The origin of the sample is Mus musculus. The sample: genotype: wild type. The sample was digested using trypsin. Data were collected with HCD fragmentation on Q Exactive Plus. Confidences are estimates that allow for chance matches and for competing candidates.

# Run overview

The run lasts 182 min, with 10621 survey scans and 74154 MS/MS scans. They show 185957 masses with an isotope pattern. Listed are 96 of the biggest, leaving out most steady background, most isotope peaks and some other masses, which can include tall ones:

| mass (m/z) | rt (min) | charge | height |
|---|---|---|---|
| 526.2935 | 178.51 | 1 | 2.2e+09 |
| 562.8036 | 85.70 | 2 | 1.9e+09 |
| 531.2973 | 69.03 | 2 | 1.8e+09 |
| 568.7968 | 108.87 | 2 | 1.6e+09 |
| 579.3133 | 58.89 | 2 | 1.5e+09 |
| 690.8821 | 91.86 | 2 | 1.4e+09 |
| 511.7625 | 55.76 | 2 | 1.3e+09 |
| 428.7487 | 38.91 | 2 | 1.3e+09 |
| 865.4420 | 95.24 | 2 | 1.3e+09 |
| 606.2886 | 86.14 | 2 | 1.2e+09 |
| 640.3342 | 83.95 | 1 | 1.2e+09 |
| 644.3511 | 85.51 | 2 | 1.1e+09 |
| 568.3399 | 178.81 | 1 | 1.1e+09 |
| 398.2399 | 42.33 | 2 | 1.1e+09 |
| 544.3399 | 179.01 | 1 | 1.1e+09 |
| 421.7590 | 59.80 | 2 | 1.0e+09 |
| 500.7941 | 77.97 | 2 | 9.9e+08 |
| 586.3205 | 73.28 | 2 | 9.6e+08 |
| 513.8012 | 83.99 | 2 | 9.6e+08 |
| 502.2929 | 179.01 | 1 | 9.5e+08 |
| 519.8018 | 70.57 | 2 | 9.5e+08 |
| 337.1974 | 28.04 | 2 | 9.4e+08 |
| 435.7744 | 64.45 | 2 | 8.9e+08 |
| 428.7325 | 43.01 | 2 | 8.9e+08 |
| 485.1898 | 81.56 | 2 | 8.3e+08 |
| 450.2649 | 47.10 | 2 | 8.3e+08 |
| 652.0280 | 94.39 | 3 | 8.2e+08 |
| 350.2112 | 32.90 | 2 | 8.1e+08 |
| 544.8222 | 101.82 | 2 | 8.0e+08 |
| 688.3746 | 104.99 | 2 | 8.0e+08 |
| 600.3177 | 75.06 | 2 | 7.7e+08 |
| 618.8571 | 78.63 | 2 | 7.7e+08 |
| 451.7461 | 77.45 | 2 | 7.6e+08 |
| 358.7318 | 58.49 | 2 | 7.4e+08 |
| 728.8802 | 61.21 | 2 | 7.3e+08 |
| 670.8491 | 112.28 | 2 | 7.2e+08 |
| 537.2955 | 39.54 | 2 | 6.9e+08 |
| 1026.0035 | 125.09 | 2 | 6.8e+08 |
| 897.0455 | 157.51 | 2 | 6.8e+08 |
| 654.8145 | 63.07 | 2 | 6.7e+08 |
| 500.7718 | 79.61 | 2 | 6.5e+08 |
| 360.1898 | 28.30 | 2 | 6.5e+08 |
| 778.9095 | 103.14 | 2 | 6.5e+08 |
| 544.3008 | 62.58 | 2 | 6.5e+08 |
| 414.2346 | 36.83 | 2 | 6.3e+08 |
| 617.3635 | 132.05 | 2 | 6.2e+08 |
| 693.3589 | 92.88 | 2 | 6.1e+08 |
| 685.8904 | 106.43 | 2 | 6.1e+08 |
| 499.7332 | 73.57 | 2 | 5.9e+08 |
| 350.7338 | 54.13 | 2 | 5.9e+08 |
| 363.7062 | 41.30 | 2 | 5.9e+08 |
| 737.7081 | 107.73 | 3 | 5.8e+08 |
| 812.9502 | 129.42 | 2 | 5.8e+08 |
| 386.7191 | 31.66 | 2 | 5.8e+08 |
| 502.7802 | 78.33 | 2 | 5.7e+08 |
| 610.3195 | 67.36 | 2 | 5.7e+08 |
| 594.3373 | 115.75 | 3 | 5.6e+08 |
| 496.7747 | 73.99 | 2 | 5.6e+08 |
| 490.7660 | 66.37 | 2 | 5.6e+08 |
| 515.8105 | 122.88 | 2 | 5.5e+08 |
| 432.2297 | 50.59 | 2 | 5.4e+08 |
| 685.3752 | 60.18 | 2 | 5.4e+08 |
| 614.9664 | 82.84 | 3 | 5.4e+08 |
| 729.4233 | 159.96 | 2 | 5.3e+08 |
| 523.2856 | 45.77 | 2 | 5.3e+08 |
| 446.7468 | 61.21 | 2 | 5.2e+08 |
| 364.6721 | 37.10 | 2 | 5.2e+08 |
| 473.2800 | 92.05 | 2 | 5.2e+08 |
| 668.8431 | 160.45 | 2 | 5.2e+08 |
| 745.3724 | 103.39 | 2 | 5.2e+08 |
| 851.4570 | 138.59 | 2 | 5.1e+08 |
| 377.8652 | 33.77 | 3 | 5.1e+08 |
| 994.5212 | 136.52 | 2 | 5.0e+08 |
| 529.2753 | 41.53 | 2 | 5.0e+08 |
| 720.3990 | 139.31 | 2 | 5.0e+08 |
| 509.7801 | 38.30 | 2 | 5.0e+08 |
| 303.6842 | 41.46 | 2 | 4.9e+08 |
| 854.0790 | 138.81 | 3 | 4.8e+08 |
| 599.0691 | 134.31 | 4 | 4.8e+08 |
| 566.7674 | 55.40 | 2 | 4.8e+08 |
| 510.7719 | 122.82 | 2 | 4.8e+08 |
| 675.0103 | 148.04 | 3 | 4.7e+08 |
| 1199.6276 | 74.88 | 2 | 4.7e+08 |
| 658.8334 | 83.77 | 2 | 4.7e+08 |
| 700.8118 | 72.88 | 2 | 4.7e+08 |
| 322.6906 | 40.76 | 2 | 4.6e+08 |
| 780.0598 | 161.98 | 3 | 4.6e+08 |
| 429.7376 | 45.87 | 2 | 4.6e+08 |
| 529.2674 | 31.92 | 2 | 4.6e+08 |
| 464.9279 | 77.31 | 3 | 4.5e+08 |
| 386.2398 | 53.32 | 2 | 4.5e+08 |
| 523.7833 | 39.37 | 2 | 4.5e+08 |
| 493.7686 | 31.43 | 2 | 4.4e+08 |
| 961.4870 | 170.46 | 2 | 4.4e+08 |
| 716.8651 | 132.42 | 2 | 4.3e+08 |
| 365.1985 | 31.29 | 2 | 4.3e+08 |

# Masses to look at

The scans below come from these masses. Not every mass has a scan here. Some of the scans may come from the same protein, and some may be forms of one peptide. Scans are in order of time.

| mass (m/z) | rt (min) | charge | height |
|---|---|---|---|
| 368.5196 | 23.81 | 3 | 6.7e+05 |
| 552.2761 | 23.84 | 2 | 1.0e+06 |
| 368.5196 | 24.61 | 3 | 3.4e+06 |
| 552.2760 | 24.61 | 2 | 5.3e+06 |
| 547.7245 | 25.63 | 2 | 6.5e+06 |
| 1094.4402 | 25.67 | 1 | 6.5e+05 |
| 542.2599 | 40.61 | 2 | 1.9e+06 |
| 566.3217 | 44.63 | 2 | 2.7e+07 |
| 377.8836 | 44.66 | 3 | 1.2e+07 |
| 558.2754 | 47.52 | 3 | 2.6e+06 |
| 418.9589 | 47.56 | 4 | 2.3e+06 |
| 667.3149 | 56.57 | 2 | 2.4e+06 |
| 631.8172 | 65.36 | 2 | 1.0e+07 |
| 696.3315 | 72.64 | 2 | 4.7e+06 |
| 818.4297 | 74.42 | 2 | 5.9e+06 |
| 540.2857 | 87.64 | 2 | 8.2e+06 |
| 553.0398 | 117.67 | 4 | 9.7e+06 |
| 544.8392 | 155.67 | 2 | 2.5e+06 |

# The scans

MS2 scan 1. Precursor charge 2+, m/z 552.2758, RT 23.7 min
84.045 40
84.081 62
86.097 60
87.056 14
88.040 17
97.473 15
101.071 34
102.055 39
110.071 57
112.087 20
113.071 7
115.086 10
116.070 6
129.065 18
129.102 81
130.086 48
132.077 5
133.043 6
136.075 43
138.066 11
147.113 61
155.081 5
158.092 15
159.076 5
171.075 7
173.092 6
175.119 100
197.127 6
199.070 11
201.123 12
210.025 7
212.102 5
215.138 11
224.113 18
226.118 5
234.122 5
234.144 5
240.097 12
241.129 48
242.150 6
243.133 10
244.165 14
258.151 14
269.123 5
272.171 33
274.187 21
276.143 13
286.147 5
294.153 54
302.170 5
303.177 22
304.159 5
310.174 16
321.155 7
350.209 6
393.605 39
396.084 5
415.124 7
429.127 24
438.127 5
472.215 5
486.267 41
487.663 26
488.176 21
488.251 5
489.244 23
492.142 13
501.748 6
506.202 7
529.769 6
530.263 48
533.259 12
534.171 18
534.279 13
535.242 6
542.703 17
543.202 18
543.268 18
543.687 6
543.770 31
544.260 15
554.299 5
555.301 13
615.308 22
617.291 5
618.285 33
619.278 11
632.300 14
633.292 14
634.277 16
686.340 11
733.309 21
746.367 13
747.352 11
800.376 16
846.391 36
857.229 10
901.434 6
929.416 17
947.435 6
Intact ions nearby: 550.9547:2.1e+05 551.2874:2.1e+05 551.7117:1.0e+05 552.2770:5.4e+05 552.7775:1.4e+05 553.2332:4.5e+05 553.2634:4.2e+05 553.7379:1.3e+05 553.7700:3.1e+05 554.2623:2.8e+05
Annotation:
y1 175.119
y2 304.159
y4 489.244
y5 618.285
y6 733.309
y7 846.391
y8 2+ 501.748
b2 258.151
b4 486.267
b5 615.308
b6 686.340
b7 800.376
b8 929.416
y1-NH3 158.092
y4-NH3 472.215
b2-NH3 241.129
a8 901.434
prec-H2O 2+ 543.268
prec-NH3 2+ 543.770
imm(E-H2O) 84.045
imm(L/I) 86.097
imm(N) 87.056
imm(D) 88.040
imm(E) 102.055
imm(R-NH3) 112.087
Top hit: TRIDEANQ[Deamidated]R
How sure: fairly high
Not ruled out: TRIDEAN[Deamidated]QR (very low)

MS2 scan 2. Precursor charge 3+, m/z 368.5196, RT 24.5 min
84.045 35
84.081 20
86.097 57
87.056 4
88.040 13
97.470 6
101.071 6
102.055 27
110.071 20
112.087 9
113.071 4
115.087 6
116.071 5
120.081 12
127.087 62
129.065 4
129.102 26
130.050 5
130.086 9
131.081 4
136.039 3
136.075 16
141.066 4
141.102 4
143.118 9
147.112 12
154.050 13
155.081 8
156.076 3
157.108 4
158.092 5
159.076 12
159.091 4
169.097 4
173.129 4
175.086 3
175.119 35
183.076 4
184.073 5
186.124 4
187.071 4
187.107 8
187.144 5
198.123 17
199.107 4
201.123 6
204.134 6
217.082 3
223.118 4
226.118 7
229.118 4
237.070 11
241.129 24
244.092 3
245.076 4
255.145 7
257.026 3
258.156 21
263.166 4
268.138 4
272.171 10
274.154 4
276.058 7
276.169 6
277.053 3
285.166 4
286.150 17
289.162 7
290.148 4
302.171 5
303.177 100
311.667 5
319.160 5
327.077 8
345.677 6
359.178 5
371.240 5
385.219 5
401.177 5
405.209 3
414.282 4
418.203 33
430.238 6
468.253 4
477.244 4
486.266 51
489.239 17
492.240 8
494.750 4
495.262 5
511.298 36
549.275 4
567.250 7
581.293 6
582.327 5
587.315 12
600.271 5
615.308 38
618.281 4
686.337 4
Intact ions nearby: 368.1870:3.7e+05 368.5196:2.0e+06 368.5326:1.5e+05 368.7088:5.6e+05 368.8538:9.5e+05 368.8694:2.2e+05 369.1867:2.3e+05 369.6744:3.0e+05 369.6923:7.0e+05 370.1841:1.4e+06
The same neutral mass as scan 1, in a different charge state. A modification may sit on another residue here, which would move the fragments between the two sites. Recurring here: scan 1's b2, b4, b5, y1, y4 and y5.
Annotation:
y1 175.119
y2 303.177
y3 418.203
y4 489.239
y5 618.281
b2 258.156
b3 371.240
b3 2+ 186.124
b4 486.266
b5 615.308
y1-H2O 157.108
y1-NH3 158.092
y2-H2O 285.166
y2-NH3 286.150
y3-NH3 401.177
y5-H2O 600.271
b2-NH3 241.129
b4-H2O 468.253
a5 587.315
int RID 385.219
imm(E-H2O) 84.045
imm(L/I) 86.097
imm(D) 88.040
imm(Q) 101.071
imm(E) 102.055
imm(R-NH3) 112.087
Top hit: TRIDEAN[Deamidated]QR
How sure: high

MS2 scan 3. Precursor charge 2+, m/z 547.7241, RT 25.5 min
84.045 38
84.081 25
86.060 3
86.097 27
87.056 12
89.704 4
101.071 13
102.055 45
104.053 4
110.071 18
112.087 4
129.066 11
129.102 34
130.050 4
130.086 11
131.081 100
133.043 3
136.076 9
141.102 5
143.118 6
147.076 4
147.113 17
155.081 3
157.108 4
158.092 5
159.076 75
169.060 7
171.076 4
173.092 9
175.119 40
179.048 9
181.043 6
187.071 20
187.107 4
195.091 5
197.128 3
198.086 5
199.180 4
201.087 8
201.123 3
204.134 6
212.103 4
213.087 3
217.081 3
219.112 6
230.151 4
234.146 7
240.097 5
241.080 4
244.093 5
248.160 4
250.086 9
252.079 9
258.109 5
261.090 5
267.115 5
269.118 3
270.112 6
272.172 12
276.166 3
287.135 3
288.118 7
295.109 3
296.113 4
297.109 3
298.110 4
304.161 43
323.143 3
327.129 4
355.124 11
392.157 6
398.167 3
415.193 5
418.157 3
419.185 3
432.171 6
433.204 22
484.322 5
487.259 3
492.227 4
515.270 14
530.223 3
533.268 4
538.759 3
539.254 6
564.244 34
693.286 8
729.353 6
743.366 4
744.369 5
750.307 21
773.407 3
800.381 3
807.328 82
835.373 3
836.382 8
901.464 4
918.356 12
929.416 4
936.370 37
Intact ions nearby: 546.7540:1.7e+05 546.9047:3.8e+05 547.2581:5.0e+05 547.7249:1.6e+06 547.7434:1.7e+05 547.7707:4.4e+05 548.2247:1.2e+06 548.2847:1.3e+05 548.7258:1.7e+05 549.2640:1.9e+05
Annotation:
y1 175.119
y2 304.161
y3 433.204
y4 564.244
y5 693.286
y6 750.307
y7 807.328
y8 936.370
b2 159.076
b3 288.118
y1-H2O 157.108
y1-NH3 158.092
y2-NH3 287.135
y3-H2O 415.193
y8-H2O 918.356
b3-H2O 270.112
b4-H2O 327.129
a2 131.081
int EG-H2O 169.060
int AE-CO 173.092
int EG 187.071
int AE 201.087
int AEG-H2O 240.097
int EGG 244.093
int AEG 258.109
int EM 261.090
imm(E-H2O) 84.045
imm(E) 102.055
imm(M) 104.053
imm(R-NH3) 112.087
Top hit: SAEGGEMEER
How sure: high

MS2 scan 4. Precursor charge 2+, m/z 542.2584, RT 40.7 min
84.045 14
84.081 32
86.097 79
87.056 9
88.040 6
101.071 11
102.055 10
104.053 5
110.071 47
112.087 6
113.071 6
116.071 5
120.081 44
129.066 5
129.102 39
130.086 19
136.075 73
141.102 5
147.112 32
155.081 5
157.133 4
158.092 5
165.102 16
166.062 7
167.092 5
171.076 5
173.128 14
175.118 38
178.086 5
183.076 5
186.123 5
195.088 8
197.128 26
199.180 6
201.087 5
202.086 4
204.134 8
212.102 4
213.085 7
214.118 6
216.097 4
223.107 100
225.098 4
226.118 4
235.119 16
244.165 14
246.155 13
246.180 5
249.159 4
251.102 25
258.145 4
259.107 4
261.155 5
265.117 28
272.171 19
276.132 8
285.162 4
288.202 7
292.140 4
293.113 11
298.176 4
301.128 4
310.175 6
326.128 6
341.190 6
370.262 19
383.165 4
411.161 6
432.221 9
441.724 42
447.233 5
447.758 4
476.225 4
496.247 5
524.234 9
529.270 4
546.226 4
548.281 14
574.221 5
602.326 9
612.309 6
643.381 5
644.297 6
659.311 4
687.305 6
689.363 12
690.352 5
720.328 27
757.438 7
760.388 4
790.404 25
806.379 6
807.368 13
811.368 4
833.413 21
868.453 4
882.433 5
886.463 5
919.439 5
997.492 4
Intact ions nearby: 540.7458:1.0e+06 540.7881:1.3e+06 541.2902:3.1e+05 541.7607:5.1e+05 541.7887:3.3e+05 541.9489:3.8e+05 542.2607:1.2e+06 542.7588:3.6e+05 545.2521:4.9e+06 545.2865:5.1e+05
Annotation:
y1 147.112
y2 310.175
y3 447.233
y4 548.281
y6 720.328
y7 833.413
b2 251.102
y1-H2O 129.102
y1-NH3 130.086
a2 223.107
int GDTH 411.161
imm(K-NH3) 84.081
imm(L/I) 86.097
imm(D) 88.040
imm(H) 110.071
imm(Y) 136.075
Top hit: SYLGDTHYK
How sure: fairly high

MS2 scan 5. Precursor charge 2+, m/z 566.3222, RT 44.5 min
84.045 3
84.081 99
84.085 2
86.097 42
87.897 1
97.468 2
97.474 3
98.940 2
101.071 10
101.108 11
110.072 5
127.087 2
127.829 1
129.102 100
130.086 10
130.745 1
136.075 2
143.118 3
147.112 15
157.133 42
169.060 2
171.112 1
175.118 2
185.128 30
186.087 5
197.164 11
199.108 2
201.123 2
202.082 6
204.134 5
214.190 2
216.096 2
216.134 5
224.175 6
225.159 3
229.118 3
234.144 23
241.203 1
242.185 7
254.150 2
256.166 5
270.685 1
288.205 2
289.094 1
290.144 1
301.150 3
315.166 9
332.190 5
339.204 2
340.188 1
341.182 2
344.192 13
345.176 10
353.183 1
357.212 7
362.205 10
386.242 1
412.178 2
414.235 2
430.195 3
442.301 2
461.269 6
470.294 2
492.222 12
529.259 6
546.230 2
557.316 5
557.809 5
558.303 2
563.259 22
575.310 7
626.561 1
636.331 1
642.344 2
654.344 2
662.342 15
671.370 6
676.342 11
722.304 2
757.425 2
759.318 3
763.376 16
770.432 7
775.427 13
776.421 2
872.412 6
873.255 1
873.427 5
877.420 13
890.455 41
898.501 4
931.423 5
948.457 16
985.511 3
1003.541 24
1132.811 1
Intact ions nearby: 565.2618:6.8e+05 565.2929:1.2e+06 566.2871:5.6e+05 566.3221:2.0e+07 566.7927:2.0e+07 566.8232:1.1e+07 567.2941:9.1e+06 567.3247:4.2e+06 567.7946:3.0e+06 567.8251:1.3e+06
Annotation:
y1 147.112
y2 234.144
y3 362.205
y4 461.269
y5 575.310
y6 662.342
y7 775.427
y8 890.455
y9 1003.541
b2 242.185
b3 357.212
b4 470.294
b6 671.370
b7 770.432
b8 898.501
y1-H2O 129.102
y1-NH3 130.086
y2-H2O 216.134
y3-H2O 344.192
y3-NH3 345.176
y7-H2O 757.425
y8-NH3 873.427
b2-H2O 224.175
b2-NH3 225.159
b3-H2O 339.204
b3-NH3 340.188
b6-NH3 654.344
a1 101.108
a2 214.190
a4 442.301
prec-H2O 2+ 557.316
prec-NH3 2+ 557.809
int SNV 301.150
int LSN 315.166
int LSNV 414.235
int DLSN 430.195
imm(Q-NH3) 84.045
imm(K-NH3) 84.081
imm(L/I) 86.097
imm(Q) 101.071
Top hit: KLDLSNVQSK
How sure: high

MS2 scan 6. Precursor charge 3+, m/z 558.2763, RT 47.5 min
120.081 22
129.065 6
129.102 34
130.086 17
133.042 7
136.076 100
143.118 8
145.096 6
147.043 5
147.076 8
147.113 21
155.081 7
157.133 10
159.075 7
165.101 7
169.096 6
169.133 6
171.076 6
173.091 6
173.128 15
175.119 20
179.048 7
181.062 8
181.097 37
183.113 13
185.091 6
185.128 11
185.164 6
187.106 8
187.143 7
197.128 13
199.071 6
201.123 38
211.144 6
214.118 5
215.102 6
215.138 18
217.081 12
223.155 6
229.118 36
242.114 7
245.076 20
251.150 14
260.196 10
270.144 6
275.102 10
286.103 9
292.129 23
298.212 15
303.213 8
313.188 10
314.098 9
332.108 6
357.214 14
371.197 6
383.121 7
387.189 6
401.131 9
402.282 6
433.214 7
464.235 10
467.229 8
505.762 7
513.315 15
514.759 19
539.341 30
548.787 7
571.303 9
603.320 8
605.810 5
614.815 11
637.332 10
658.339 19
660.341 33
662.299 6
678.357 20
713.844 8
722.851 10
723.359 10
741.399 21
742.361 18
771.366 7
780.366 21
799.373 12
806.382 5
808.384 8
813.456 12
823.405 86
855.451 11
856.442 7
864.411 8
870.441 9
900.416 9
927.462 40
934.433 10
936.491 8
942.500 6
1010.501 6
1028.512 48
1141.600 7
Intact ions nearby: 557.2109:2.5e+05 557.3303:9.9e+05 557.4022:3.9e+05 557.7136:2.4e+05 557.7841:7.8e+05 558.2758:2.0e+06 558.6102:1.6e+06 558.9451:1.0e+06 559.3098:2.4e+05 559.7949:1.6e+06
Annotation:
y1 147.113
y2 303.213
y3 402.282
y4 539.341
y6 741.399
y7 870.441
y8 927.462
y8 2+ 464.235
y9 1028.512
y9 2+ 514.759
y10 1141.600
y10 2+ 571.303
y11 2+ 614.815
y12 2+ 658.339
y13 2+ 722.851
y14 2+ 780.366
b2 229.118
y1-H2O 129.102
y1-NH3 130.086
y9-H2O 1010.501
y11-H2O 2+ 605.810
y13-H2O 2+ 713.844
y14-H2O 2+ 771.366
a2 201.123
int DES-H2O 314.098
int DES 332.108
Top hit: IDESSLTGESDHVRK
How sure: high

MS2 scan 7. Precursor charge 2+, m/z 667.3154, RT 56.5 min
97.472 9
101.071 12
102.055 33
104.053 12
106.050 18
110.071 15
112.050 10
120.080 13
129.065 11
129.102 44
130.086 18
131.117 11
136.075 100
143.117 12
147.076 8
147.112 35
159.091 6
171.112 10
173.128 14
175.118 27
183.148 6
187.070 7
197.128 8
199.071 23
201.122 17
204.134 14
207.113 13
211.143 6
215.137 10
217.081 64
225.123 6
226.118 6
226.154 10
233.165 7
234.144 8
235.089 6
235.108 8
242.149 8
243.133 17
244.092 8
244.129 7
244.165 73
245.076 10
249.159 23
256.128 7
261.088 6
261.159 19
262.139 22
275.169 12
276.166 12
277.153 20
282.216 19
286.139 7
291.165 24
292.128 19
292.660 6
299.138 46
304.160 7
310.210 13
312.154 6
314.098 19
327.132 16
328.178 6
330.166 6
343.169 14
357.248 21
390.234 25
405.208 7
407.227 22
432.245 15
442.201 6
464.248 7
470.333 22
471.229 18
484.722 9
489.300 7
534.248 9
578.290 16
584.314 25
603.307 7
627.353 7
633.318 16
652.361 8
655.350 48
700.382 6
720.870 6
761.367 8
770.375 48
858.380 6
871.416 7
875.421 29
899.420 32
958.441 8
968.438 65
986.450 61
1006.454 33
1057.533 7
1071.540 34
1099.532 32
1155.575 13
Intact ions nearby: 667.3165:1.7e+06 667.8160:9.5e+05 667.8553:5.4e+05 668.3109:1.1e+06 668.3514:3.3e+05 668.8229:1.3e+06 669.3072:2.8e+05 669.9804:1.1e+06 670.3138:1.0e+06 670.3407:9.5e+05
Annotation:
y1 106.050
y2 235.089
b3 343.169
b4 471.229
b5 584.314
b6 655.350
b6 2+ 328.178
b7 770.375
b8 899.420
b9 986.450
b10 1099.532
y2-H2O 217.081
y3-H2O 330.166
b9-H2O 968.438
b9-H2O 2+ 484.722
a6 627.353
a10 1071.540
imm(Q) 101.071
imm(E) 102.055
Top hit: RADQLADESLES
How sure: high

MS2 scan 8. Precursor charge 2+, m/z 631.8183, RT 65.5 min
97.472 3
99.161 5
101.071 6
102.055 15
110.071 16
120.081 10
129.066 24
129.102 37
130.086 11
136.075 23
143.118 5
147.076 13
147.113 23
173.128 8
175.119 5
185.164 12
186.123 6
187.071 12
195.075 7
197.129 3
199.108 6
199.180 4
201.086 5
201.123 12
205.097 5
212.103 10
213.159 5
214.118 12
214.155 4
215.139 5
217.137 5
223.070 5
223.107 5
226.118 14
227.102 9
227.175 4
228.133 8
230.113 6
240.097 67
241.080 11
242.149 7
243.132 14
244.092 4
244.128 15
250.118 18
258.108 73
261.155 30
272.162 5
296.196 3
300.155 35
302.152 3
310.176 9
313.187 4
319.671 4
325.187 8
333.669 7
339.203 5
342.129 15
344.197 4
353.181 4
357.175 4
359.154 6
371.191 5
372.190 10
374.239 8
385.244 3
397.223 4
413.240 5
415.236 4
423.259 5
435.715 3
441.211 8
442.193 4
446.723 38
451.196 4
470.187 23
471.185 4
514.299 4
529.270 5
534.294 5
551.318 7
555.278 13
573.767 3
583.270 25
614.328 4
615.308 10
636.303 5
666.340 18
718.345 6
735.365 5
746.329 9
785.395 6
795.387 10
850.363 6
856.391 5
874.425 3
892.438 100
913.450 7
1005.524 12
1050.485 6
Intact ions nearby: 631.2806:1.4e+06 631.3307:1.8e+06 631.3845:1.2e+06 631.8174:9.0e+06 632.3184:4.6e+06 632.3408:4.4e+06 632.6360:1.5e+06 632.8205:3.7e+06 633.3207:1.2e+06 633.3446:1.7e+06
Annotation:
y1 147.113
y2 310.176
y3 423.259
y4 551.318
y5 666.340
y6 795.387
y7 892.438
y7 2+ 446.723
y8 1005.524
b2 258.108
b3 371.191
y1-H2O 129.102
y1-NH3 130.086
y4-NH3 534.294
y7-H2O 874.425
b2-H2O 240.097
b2-NH3 241.080
b3-H2O 353.181
a1 102.055
a2 230.113
int QIP 339.203
int PED 342.129
int DQL 357.175
int PEDQ 470.187
int PEDQL 583.270
imm(Q) 101.071
imm(Y) 136.075
Top hit: EQIPEDQLYK
How sure: high

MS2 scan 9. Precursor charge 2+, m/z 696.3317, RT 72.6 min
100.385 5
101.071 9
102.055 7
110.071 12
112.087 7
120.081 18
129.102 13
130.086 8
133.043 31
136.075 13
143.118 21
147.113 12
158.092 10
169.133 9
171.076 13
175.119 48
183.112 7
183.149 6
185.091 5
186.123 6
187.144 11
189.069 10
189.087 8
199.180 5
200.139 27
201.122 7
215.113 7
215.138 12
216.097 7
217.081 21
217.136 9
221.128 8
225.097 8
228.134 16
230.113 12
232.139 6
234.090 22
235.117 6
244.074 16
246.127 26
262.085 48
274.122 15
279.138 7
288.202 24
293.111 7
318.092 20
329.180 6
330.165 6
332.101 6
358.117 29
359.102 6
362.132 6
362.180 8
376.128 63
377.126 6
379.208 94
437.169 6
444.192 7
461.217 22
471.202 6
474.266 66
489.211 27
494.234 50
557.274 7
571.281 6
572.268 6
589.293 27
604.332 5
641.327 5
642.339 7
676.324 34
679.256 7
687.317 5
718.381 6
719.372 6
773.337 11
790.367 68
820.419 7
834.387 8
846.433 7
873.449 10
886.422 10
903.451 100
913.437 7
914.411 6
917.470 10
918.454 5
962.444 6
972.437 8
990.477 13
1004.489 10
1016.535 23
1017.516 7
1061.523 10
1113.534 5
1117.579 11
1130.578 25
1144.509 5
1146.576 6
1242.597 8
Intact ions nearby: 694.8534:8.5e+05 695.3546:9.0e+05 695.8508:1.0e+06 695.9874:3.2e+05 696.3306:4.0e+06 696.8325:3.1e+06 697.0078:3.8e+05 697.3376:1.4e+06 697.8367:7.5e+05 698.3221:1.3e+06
Annotation:
y1 175.119
y2 288.202
y4 474.266
y5 589.293
y6 676.324
y7 790.367
y8 903.451
y9 1016.535
y10 1130.578
b2 262.085
b3 376.128
b4 489.211
y1-NH3 158.092
y5-H2O 571.281
y5-NH3 572.268
y7-NH3 773.337
y8-NH3 886.422
y10-NH3 2+ 557.274
b2-H2O 244.074
b3-H2O 358.117
b3-NH3 359.102
b4-H2O 471.202
a1 133.043
a2 234.090
a4 461.217
int NI-CO 200.139
int TN 216.097
int NI 228.134
int TNI 329.180
imm(E) 102.055
imm(R-NH3) 112.087
Top hit: C[Carbamidomethyl]TNILNSN[Deamidated]GELR
How sure: high

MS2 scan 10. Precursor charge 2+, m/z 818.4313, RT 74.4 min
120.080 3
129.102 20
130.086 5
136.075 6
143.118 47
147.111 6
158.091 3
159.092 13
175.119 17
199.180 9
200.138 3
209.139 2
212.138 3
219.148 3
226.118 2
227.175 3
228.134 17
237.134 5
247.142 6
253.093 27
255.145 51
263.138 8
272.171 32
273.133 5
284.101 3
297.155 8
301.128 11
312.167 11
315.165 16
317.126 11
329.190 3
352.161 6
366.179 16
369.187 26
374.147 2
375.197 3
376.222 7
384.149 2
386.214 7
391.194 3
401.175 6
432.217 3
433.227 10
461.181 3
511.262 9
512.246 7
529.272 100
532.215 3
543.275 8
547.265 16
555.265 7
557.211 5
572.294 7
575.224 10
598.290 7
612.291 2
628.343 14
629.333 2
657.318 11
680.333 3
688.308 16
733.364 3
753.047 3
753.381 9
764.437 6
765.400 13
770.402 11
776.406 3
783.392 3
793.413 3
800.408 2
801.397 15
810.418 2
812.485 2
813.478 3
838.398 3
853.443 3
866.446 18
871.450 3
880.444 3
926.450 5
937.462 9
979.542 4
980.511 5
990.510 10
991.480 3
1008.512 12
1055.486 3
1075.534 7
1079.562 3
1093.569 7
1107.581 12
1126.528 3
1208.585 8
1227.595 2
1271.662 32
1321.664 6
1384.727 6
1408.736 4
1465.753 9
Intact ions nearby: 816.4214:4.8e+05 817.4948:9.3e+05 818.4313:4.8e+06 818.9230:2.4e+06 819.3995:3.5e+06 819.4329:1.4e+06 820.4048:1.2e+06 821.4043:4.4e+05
Annotation:
y1 147.111
y4 375.197
y5 432.217
y6 529.272
y7 628.343
y8 765.400
y9 866.446
y10 979.542
y11 1093.569
y12 1208.585
y13 1321.664
y14 1408.736
y15 1465.753
y15 2+ 733.364
b2 228.134
b3 315.165
b5 543.275
b6 657.318
b7 770.402
b8 871.450
b9 1008.512
b10 1107.581
y1-H2O 129.102
y1-NH3 130.086
y6-NH3 512.246
b3-H2O 297.155
b7-NH3 753.381
b8-H2O 853.443
b9-H2O 990.510
b9-NH3 991.480
a1 143.118
a2 200.138
a9 980.511
int HV-CO 209.139
int HV 237.134
Top hit: [Carbamidomethyl]-IGSLDNITHVPGGGNK
How sure: fairly high

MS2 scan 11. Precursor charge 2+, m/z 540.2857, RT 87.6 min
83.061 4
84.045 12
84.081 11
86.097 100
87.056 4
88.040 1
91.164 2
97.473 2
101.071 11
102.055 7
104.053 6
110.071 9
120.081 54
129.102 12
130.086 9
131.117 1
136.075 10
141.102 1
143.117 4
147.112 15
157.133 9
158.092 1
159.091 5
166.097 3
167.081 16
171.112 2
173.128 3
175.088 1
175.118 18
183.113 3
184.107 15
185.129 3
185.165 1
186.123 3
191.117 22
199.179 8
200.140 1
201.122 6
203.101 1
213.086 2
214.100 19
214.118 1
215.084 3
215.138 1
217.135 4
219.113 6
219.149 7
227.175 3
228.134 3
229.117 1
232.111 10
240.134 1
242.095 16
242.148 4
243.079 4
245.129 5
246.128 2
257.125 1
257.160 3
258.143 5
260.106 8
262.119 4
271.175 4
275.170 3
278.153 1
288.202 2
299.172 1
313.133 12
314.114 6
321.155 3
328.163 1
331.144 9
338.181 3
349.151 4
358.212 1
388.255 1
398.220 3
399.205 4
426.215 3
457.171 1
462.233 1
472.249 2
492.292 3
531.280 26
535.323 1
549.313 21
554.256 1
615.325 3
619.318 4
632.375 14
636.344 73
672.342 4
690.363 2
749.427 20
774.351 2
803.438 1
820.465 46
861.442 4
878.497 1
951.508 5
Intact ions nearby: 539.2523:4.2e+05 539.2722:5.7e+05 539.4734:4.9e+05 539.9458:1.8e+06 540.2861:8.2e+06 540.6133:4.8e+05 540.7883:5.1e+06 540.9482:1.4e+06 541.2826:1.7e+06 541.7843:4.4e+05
Annotation:
y1 175.118
y2 288.202
y4 492.292
y5 549.313
y6 636.344
y7 749.427
y8 820.465
y9 951.508
b2 260.106
b3 331.144
y1-NH3 158.092
y2-NH3 271.175
y6-NH3 619.318
y8-NH3 803.438
b2-H2O 242.095
b2-NH3 243.079
b3-H2O 313.133
b3-NH3 314.114
b4-H2O 426.215
b8-H2O 774.351
a1 101.071
a2 232.111
prec-H2O 2+ 531.280
int AI-CO 157.133
int IS-CO 173.128
int IS-H2O 183.113
int AI 185.129
int IS 201.122
int ISG-H2O 240.134
int ISG 258.143
int GGF 262.119
int SGGF 349.151
imm(Q-NH3) 84.045
imm(L/I) 86.097
imm(M) 104.053
imm(F) 120.081
Top hit: QMAISGGFIR
How sure: high

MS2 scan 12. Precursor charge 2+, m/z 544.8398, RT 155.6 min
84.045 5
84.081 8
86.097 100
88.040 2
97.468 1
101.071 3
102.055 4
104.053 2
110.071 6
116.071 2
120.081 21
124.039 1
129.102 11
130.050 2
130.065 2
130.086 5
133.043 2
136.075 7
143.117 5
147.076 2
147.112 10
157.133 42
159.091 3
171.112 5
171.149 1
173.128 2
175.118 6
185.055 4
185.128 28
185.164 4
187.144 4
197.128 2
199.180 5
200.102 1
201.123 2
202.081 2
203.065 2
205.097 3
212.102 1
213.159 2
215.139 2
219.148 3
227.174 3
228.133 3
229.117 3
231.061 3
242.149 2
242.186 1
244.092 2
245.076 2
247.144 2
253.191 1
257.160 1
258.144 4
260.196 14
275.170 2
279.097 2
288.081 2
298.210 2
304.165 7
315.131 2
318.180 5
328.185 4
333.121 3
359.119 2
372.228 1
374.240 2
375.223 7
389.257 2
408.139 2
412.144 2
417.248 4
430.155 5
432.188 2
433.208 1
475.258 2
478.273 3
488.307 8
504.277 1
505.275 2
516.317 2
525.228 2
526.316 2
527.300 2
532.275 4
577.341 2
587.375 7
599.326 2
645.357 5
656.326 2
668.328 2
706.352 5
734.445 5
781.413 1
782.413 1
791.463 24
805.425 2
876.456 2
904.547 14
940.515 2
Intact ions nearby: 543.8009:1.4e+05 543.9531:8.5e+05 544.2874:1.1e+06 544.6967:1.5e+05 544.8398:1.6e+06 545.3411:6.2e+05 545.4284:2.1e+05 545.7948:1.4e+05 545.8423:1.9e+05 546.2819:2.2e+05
Annotation:
y1 147.112
y2 260.196
y3 375.223
y4 488.307
y5 587.375
y6 734.445
y7 791.463
y8 904.547
b2 185.128
b3 298.210
y1-H2O 129.102
y1-NH3 130.086
y2-H2O 242.186
a2 157.133
int LG-CO 143.117
int LG 171.112
int VL-CO 185.164
int LL-CO 199.180
int LD-CO 201.123
int GF 205.097
int VL 213.159
int FV-CO 219.148
int LL 227.174
int LD 229.117
int FV 247.144
int GFV 304.165
int LGF 318.180
int VLD 328.185
int LGFV 417.248
imm(K-NH3) 84.081
imm(L/I) 86.097
imm(D) 88.040
imm(F) 120.081
Top hit: ALLGFVLDLK
How sure: high

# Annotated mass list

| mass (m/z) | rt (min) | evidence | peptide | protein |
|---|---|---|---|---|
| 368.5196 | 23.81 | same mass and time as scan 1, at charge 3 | TRIDEANQ[Deamidated]R (site uncertain) | Snap25 |
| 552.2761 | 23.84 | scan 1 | TRIDEANQ[Deamidated]R (site uncertain) | Snap25 |
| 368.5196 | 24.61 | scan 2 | TRIDEAN[Deamidated]QR | Snap25 |
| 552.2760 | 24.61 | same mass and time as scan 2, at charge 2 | TRIDEAN[Deamidated]QR | Snap25 |
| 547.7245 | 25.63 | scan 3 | SAEGGEMEER | Atp2b3 |
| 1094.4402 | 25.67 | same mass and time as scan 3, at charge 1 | SAEGGEMEER | Atp2b3 |
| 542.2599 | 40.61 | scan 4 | SYLGDTHYK | Atp2b3 |
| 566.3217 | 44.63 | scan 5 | KLDLSNVQSK | Mapt |
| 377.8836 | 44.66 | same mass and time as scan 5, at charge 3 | KLDLSNVQSK | Mapt |
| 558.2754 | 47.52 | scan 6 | IDESSLTGESDHVRK | Atp2b3 |
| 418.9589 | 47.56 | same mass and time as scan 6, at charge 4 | IDESSLTGESDHVRK | Atp2b3 |
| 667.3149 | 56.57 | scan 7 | RADQLADESLES | Snap25 |
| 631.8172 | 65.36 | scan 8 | EQIPEDQLYK | Atp2b3 |
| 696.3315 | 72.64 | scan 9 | C[Carbamidomethyl]TNILNSN[Deamidated]GELR | Atp2b3 |
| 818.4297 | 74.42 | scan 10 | [Carbamidomethyl]-IGSLDNITHVPGGGNK | Mapt |
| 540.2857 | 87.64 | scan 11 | QMAISGGFIR | Snap25 |
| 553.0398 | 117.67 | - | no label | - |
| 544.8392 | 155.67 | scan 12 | ALLGFVLDLK | Atp2b3 |

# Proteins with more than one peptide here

- Scans 1, 2, 7 and 11: 3 peptides of Synaptosomal-associated protein 25 (Snap25, P60879). These scans cover residues 17-28, 126-135 and 190-198 of its 206 residues.
- Scans 3, 4, 6, 8, 9 and 12: 6 peptides of Calcium-transporting ATPase (Atp2b3, Q0VF55). These scans cover residues 239-253, 336-345, 488-496, 546-555, 563-572 and 609-620 of its 1220 residues.
- Scans 5 and 10: 2 peptides of Microtubule-associated protein tau (Mapt, P10637). These scans cover residues 573-582 and 646-661 of its 733 residues.